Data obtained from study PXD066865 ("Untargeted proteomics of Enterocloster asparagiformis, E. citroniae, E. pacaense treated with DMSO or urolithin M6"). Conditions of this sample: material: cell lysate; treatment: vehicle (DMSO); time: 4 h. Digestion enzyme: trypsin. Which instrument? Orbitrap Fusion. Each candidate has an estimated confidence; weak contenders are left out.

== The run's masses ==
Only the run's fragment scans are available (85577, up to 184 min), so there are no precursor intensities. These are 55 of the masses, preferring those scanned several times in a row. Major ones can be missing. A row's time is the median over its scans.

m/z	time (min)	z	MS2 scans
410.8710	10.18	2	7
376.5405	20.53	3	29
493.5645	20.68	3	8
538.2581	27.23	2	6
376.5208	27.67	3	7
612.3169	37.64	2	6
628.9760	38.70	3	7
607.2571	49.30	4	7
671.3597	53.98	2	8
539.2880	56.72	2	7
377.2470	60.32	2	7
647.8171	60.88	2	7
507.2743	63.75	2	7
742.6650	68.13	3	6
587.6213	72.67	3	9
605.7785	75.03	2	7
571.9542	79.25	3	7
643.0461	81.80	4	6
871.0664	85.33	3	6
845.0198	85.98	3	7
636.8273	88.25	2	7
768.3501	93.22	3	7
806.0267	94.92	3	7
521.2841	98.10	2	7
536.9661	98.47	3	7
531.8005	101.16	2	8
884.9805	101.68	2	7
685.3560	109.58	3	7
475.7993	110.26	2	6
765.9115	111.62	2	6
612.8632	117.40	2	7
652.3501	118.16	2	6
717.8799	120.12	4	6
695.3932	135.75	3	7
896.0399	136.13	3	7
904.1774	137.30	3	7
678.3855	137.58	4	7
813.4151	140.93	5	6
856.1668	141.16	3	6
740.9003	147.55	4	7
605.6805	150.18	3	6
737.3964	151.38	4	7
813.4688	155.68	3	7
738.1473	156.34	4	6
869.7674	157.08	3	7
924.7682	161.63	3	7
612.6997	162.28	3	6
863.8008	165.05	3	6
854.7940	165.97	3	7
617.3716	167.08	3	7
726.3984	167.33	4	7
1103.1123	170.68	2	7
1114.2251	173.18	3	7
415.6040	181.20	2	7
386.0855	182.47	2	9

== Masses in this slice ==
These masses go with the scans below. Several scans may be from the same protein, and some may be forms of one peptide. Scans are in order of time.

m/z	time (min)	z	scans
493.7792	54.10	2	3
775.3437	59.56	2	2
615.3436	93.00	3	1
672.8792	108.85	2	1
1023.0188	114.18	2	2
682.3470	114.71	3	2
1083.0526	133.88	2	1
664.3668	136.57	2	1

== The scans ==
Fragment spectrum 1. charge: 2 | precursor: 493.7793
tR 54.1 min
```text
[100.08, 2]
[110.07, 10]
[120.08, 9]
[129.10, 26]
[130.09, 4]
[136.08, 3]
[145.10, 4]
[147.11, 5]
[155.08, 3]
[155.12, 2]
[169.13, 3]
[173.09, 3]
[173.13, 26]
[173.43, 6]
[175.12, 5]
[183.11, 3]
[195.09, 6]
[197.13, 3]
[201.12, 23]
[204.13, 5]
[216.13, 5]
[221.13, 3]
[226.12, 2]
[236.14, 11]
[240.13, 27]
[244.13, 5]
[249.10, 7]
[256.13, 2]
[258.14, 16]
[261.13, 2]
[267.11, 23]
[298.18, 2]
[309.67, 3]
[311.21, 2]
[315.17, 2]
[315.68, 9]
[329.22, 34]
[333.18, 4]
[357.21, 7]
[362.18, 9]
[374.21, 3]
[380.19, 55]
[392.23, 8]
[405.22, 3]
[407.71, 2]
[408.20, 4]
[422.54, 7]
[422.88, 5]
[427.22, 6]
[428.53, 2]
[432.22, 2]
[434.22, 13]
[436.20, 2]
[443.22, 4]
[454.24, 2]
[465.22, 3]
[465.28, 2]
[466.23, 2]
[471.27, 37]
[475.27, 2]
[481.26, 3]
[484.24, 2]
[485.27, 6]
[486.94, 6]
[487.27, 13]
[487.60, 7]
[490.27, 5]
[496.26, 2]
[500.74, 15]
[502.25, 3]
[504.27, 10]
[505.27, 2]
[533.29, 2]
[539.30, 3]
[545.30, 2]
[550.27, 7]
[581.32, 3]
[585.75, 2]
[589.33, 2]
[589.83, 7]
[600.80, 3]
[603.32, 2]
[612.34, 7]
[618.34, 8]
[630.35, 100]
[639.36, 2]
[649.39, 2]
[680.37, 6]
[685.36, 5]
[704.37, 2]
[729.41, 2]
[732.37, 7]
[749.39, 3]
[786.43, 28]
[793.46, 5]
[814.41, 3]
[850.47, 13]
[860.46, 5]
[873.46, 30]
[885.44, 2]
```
Top candidate: ISGVPVTEGK (almost certain)
Assignments: {"y6": 630.35, "a4": 329.22, "y9": 873.46, "y8": 786.43, "b3-H2O": 240.13, "y1-H2O": 129.10, "a2": 173.13, "b2": 201.12, "b3": 258.14, "y4": 434.22, "y6 2+": 315.68, "b4": 357.21, "y6-H2O": 612.34, "internal-PVTE": 427.22, "prec-NH3 2+": 485.27, "y1": 147.11, "internal-SGV": 244.13, "y2": 204.13, "y3": 333.18, "y1-NH3": 130.09, "b2-H2O": 183.11, "internal-SGV-H2O": 226.12, "y7": 729.41, "y3-H2O": 315.17, "internal-PVT": 298.18, "internal-PVTEG": 484.24, "y5": 533.29}
Probable second peptide in the scan: TFRPTEKFPQAR [z=3] - y1 175.12, y3 374.21, b3 405.22, y4 471.27, b5 603.32, y5 618.34, b6 732.37, b7 860.46

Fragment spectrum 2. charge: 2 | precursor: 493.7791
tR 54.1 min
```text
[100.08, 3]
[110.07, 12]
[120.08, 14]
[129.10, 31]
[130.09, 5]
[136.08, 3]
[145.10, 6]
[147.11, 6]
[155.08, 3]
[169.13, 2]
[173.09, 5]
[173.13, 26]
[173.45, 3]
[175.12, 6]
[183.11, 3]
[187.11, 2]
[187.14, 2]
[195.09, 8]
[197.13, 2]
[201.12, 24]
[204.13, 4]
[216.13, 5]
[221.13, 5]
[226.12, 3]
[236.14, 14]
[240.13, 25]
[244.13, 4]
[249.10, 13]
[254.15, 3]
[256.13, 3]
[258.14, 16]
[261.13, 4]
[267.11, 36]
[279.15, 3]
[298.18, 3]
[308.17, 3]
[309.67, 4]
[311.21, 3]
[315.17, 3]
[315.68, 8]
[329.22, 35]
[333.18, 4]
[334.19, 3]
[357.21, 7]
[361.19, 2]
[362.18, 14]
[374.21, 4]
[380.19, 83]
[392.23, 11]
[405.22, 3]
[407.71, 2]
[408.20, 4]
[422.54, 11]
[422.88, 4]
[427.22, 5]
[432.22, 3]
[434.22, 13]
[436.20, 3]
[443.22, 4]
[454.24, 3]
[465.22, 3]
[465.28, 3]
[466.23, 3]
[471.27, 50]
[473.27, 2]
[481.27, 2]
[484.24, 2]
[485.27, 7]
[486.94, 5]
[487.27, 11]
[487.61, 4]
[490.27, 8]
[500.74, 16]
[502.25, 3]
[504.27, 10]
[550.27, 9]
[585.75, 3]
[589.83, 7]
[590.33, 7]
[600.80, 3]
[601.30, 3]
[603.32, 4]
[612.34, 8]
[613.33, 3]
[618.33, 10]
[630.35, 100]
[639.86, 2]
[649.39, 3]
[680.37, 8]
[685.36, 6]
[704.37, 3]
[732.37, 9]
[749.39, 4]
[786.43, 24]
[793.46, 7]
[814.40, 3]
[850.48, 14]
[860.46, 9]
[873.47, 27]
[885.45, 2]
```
The same precursor as scan 1 and at about the same time. Shared peaks include scan 1's y1, y2, y3, y4, y6, y6 2+, y8 and y9.
Top candidate: ISGVPVTEGK (almost certain)
Assignments: {"y6": 630.35, "a4": 329.22, "y1-H2O": 129.10, "y9": 873.47, "a2": 173.13, "b3-H2O": 240.13, "y8": 786.43, "b2": 201.12, "b3": 258.14, "y4": 434.22, "y6-H2O": 612.34, "y6 2+": 315.68, "prec-NH3 2+": 485.27, "b4": 357.21, "y1": 147.11, "internal-PVTE": 427.22, "y1-NH3": 130.09, "internal-SGV": 244.13, "y2": 204.13, "y3": 333.18, "b2-H2O": 183.11, "internal-SGV-H2O": 226.12, "internal-GVP": 254.15, "internal-PVT": 298.18, "y3-H2O": 315.17, "internal-PVTEG": 484.24, "y2-NH3": 187.11}
Probable second peptide in the scan: TFRPTEKFPQAR [z=3] - y1 175.12, y3 374.21, b3 405.22, y4 471.27, b5 603.32, y5 618.33, b6 732.37, b7 860.46

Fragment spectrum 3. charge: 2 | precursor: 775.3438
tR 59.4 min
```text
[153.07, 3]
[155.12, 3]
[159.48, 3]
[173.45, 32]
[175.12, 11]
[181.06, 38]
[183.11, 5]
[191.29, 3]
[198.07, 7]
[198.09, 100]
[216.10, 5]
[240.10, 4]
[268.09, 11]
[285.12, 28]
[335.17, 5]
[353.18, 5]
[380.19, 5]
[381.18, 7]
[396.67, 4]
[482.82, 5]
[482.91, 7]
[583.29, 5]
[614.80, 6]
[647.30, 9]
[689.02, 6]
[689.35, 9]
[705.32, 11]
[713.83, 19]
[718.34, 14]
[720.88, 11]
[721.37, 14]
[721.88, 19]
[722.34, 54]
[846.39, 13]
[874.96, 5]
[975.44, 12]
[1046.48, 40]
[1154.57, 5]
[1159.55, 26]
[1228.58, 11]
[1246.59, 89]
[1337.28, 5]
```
Top candidate: NMSIEEQAEEVDR (highly likely)
Assignments: {"y6": 718.34, "y7": 846.39, "y8": 975.44, "y1": 175.12, "y5": 647.30}

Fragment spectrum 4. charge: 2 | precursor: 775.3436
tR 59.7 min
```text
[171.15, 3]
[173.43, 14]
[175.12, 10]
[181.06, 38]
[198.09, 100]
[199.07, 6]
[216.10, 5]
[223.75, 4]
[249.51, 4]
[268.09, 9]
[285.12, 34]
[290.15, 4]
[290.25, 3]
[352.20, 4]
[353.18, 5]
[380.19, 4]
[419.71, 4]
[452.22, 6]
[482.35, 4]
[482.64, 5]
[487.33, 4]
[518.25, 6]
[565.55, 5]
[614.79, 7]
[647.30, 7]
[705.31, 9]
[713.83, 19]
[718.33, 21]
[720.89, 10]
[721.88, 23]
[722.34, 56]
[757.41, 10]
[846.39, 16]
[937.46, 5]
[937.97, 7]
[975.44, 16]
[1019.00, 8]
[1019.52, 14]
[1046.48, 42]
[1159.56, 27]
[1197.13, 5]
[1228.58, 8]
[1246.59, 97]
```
Same precursor as scan 3 and at about the same time. The peaks in common include that scan's y1, y5, y6, y7 and y8.
Top candidate: NMSIEEQAEEVDR (highly likely)
Assignments: {"y6": 718.33, "y8": 975.44, "y7": 846.39, "y1": 175.12, "y5": 647.30, "y4": 518.25, "y2": 290.15}

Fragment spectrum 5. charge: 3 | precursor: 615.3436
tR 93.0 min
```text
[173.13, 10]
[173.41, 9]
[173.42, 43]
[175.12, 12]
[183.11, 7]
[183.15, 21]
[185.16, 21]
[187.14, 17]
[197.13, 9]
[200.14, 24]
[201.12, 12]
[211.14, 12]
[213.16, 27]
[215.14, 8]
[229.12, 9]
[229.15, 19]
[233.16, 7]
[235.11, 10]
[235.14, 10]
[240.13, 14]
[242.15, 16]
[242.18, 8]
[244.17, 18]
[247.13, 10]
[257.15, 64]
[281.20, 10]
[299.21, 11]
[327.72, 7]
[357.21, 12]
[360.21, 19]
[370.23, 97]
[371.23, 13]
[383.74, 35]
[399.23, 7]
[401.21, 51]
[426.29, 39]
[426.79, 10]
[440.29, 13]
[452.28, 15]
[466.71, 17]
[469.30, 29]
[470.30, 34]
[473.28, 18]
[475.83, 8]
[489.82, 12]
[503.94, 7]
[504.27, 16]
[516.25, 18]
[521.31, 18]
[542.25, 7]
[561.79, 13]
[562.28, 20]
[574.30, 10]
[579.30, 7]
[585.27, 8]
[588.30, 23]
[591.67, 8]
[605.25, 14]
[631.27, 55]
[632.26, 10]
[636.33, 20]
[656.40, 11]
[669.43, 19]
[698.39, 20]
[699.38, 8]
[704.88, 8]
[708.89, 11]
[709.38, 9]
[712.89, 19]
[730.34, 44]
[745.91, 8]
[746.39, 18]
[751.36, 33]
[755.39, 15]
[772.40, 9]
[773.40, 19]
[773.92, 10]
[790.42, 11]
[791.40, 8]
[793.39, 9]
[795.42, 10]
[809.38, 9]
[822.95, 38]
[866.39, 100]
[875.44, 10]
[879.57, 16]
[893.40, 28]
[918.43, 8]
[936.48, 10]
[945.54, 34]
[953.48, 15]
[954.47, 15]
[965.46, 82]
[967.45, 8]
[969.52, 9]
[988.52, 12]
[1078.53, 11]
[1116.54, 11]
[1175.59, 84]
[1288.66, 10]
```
Top candidate: AKVEKLPIVDDDFNLK (almost certain)
Assignments: {"y7": 866.39, "y10": 1175.59, "y8": 965.46, "y14 2+": 822.95, "b7 2+": 383.74, "internal-VEKL": 470.30, "y6": 751.36, "b2": 200.14, "y10 2+": 588.30, "y5": 636.33, "y13 2+": 773.40, "b6": 669.43, "y4": 521.31, "b8": 879.57, "internal-EKL": 371.23, "b8 2+": 440.29, "y3-NH3": 357.21, "b9 2+": 489.82, "y9": 1078.53, "y12 2+": 708.89, "b3": 299.21, "b3-H2O": 281.20, "y11": 1288.66, "y15 3+": 591.67, "y2-H2O": 242.18, "b2-NH3": 183.11, "y10-H2O 2+": 579.30}

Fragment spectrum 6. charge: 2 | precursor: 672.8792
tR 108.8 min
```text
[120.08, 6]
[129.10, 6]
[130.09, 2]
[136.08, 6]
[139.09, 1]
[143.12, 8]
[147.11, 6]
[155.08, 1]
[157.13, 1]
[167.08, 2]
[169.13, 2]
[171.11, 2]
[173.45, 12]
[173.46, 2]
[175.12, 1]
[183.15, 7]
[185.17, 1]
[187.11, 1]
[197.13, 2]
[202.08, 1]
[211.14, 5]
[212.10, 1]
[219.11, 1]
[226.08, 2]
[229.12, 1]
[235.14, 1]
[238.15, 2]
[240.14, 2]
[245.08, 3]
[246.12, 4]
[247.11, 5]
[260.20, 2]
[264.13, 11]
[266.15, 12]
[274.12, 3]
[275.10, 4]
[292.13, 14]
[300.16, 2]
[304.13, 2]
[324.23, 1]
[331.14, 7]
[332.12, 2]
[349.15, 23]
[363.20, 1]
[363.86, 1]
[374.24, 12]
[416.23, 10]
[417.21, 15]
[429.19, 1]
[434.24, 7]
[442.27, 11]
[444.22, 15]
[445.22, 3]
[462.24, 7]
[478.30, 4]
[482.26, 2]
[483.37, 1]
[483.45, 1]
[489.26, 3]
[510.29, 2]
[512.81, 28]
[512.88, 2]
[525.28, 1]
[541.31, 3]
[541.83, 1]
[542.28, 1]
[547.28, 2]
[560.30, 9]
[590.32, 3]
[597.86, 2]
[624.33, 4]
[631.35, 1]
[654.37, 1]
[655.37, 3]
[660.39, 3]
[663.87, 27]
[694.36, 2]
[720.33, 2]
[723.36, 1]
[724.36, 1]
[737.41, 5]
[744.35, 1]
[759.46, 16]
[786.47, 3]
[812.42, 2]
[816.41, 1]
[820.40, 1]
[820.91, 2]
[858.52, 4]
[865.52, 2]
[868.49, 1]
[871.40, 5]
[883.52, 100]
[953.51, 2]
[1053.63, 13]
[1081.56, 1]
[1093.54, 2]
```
Top candidate: QYGIPIIADGGIK (almost certain)
Assignments: {"y9": 883.52, "prec-H2O 2+": 663.87, "b3": 349.15, "b4-H2O": 444.22, "b2": 292.13, "y11": 1053.63, "y4": 374.24, "y9 2+": 442.27, "a2": 264.13, "y6": 560.30, "internal-GI-CO": 143.12, "a4": 434.24, "internal-IP-CO": 183.15, "b3-H2O": 331.14, "b4": 462.24, "y1-H2O": 129.10, "y1": 147.11, "Y immonium": 136.08, "internal-IP": 211.14, "b2-NH3": 275.10, "b2-H2O": 274.12, "y5": 489.26, "y8": 786.47, "y1-NH3": 130.09, "y2": 260.20, "internal-GI": 171.11, "internal-PIIAD": 510.29, "b9-H2O": 953.51, "internal-IAD": 300.16, "b3-NH3": 332.12, "internal-IPI": 324.23}

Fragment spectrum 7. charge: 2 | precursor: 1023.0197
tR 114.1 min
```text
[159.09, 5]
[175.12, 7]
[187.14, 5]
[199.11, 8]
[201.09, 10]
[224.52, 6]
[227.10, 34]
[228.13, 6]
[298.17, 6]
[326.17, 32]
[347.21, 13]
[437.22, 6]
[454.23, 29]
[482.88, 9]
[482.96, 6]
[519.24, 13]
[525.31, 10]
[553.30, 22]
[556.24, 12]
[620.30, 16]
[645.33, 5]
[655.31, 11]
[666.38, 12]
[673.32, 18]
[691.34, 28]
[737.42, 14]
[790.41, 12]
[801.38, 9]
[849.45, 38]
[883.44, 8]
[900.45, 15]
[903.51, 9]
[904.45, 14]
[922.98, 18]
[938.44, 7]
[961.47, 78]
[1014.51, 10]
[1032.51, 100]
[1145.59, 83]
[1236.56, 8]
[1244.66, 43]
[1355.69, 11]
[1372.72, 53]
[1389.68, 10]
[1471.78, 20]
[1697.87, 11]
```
Top candidate: EAFPEVQVIAGNVATGDATR (almost certain)
Assignments: {"y11": 1032.51, "y12": 1145.59, "y10": 961.47, "y14": 1372.72, "y13": 1244.66, "y17 2+": 849.45, "internal-PE": 227.10, "internal-PEV": 326.17, "internal-PEVQ": 454.23, "y7": 691.34, "internal-PEVQV": 553.30, "y15": 1471.78, "y18 2+": 922.98, "b6": 673.32, "y6": 620.30, "b8": 900.45, "y9": 904.45, "y3": 347.21, "y5": 519.24, "b5-H2O": 556.24, "y8": 790.41, "internal-PEVQVI": 666.38, "y14-NH3": 1355.69, "b6-H2O": 655.31, "y17": 1697.87, "b2": 201.09, "prec-NH3 2+": 1014.51, "b7": 801.38, "internal-PE-CO": 199.11, "y1": 175.12, "internal-VQ": 228.13, "a6": 645.33}

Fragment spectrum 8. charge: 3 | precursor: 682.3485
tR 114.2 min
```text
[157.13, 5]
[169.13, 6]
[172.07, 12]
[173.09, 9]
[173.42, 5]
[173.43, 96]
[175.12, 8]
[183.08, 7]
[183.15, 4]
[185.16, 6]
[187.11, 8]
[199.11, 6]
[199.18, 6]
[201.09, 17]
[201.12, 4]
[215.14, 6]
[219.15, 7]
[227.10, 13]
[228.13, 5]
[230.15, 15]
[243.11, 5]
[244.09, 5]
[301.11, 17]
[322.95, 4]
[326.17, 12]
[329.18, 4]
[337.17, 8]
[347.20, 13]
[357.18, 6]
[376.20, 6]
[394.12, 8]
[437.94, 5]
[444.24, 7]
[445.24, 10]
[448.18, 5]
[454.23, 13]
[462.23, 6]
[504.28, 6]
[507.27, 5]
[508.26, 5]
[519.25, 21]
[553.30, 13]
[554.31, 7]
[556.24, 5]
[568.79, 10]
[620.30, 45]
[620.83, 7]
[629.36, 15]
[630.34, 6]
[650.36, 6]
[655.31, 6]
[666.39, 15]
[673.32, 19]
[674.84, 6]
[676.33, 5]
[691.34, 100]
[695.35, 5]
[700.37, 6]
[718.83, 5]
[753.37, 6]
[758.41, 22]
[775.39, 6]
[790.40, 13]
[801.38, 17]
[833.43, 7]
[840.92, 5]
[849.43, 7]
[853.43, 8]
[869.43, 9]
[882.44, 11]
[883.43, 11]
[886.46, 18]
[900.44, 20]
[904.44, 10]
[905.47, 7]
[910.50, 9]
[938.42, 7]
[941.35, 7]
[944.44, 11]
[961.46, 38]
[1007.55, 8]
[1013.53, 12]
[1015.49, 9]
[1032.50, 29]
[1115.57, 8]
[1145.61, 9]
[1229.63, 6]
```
The same neutral mass as scan 7, in a different charge state and at about the same time. Shared peaks include scan 7's y6, y7, y8, y9, y10, y11, y12 and y17 2+.
Top candidate: EAFPEVQVIAGNVATGDATR (almost certain)
Assignments: {"y7": 691.34, "y6": 620.30, "y10": 961.46, "y11": 1032.50, "y5": 519.25, "b8": 900.44, "b6": 673.32, "b2": 201.09, "b7": 801.38, "internal-PEVQVI": 666.39, "internal-PEVQ": 454.23, "internal-PEVQV": 553.30, "y3": 347.20, "y8": 790.40, "internal-PE": 227.10, "b9": 1013.53, "internal-PEV": 326.17, "internal-GN": 172.07, "b8-NH3": 883.43, "b8-H2O": 882.44, "y10-NH3": 944.44, "y9": 904.44, "y11-NH3": 1015.49, "y12": 1145.61, "a2": 173.09, "y1": 175.12, "y7-H2O 2+": 337.17, "y17 2+": 849.43, "b2-H2O": 183.08, "internal-PE-CO": 199.11, "internal-EVQ": 357.18, "y4": 462.23, "b6-H2O": 655.31, "b5-H2O": 556.24, "internal-AGN": 243.11, "y17-NH3 2+": 840.92, "internal-VQ": 228.13, "internal-GDA": 244.09, "internal-VATG": 329.18}

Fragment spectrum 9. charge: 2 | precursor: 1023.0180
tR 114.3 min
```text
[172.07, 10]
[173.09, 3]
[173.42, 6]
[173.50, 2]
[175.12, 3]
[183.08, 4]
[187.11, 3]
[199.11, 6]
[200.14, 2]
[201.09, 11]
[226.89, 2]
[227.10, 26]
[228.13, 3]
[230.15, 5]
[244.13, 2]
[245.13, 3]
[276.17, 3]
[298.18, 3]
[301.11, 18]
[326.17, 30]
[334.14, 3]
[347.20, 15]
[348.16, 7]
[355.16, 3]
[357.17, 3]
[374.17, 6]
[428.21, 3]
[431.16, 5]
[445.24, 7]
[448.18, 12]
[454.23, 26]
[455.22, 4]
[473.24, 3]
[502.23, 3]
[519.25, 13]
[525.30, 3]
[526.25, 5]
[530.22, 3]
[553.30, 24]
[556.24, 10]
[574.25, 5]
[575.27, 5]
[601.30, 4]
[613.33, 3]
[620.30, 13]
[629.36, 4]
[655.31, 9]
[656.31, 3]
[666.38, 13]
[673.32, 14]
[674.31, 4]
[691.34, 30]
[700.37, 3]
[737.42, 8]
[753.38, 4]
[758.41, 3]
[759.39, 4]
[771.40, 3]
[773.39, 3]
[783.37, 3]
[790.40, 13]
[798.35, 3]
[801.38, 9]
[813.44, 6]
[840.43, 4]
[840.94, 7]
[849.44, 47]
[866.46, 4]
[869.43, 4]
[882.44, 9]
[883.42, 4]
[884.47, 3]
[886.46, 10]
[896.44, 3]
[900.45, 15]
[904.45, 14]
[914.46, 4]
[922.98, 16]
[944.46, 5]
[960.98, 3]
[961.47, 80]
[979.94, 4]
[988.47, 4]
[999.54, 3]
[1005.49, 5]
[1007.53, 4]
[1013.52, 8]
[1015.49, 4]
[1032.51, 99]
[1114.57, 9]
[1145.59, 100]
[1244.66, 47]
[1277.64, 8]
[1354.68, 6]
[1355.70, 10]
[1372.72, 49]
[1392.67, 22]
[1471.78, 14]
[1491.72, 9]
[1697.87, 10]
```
Same neutral mass as scan 8, in a different charge state and at about the same time. The peaks in common include that scan's y6, y7, y8, y9, y10, y11, y12 and y17 2+.
Top candidate: EAFPEVQVIAGNVATGDATR (almost certain)
Assignments: {"y12": 1145.59, "y11": 1032.51, "y10": 961.47, "y14": 1372.72, "y17 2+": 849.44, "y13": 1244.66, "y7": 691.34, "internal-PEV": 326.17, "internal-PE": 227.10, "internal-PEVQ": 454.23, "internal-PEVQV": 553.30, "y18 2+": 922.98, "b8": 900.45, "y3": 347.20, "y9": 904.45, "b6": 673.32, "y15": 1471.78, "y6": 620.30, "internal-PEVQVI": 666.38, "y5": 519.25, "y8": 790.40, "b2": 201.09, "y17": 1697.87, "b5-H2O": 556.24, "y14-NH3": 1355.70, "internal-GN": 172.07, "b7": 801.38, "b6-H2O": 655.31, "b8-H2O": 882.44, "y17-NH3 2+": 840.94, "b3": 348.16, "internal-FPE": 374.17, "internal-PE-CO": 199.11, "b5": 574.25, "b2-H2O": 183.08, "b8-NH3": 883.42, "y11-NH3": 1015.49, "y7-NH3": 674.31, "b7-H2O": 783.37, "internal-VQ": 228.13, "y1": 175.12, "a2": 173.09, "y2": 276.17, "internal-FP": 245.13, "internal-FPEV": 473.24, "internal-EVQ": 357.17, "internal-VQ-CO": 200.14}

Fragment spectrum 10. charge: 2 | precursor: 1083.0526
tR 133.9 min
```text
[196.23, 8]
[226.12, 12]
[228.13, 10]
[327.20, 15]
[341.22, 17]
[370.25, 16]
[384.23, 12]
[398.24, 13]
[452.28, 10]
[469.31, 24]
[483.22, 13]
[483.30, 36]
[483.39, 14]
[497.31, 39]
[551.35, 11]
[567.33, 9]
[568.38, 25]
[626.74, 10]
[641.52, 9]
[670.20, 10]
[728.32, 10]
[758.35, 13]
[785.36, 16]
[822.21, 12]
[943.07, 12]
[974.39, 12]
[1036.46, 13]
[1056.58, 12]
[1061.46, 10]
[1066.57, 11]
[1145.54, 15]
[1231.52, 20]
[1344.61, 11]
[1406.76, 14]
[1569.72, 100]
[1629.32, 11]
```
Top candidate: VVAGIGVPQISAVMDC[+58.0055]YSVAK (highly likely)
Assignments: {"y14": 1569.72, "b6": 497.31, "a6": 469.31, "y11": 1231.52, "internal-VAGI": 341.22, "y14 2+": 785.36, "b4": 327.20, "y8": 974.39, "y12": 1344.61, "internal-VAG": 228.13, "y6": 728.32}

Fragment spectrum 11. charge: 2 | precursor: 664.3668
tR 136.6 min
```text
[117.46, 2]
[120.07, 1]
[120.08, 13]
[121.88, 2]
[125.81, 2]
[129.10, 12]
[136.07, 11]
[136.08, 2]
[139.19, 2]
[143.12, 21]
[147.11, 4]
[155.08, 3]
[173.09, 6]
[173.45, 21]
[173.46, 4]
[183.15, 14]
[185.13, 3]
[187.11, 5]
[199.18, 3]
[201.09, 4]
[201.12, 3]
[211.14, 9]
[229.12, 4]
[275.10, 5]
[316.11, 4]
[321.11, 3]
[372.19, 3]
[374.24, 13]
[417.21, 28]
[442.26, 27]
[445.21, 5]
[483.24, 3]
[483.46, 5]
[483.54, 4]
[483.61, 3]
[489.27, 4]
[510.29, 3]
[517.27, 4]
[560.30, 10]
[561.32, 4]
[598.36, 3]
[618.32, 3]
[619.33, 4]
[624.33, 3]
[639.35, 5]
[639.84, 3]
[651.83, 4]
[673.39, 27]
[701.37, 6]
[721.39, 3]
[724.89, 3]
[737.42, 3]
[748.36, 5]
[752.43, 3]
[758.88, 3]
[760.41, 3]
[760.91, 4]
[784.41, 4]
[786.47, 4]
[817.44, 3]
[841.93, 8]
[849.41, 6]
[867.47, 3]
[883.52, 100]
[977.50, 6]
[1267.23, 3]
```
Compared with scan 6, this peptide measures about 17.02 Da lighter. Shared peaks include scan 6's y1, y4, y5, y6, y8, y9 and y9 2+. Shifted by that mass: scan 6's b2 to 275.10, b4 to 445.21.
Top candidate: (-17.03)-QYGIPIIADGGIK (almost certain)
Assignments: {"y9": 883.52, "a4": 417.21, "y7": 673.39, "y9 2+": 442.26, "internal-IP-CO": 183.15, "y4": 374.24, "y1-H2O": 129.10, "Y immonium": 136.07, "y6": 560.30, "internal-IP": 211.14, "b4": 445.21, "b2": 275.10, "y8": 786.47, "y5": 489.27, "y1": 147.11, "internal-PIIAD": 510.29, "internal-IA": 185.13}

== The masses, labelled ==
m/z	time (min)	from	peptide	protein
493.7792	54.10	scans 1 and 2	ISGVPVTEGK	guaB
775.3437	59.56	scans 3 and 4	NMSIEEQAEEVDR	guaB
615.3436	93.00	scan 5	AKVEKLPIVDDDFNLK	guaB
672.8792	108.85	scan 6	QYGIPIIADGGIK	guaB
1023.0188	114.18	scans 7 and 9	EAFPEVQVIAGNVATGDATR	guaB
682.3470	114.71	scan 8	EAFPEVQVIAGNVATGDATR	guaB
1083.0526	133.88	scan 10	VVAGIGVPQISAVMDC[+58.0055]YSVAK	guaB
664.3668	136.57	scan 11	(-17.03)-QYGIPIIADGGIK	guaB

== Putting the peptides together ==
- Scans 1, 2, 3, 4, 5, 6, 7, 8, 9, 10 and 11: 6 peptides of Inosine-5'-monophosphate dehydrogenase (guaB, C0CXN8, [Clostridium] asparagiforme). These scans cover residues 73-85, 118-127, 176-191, 264-283 and 307-340 of its 484 residues.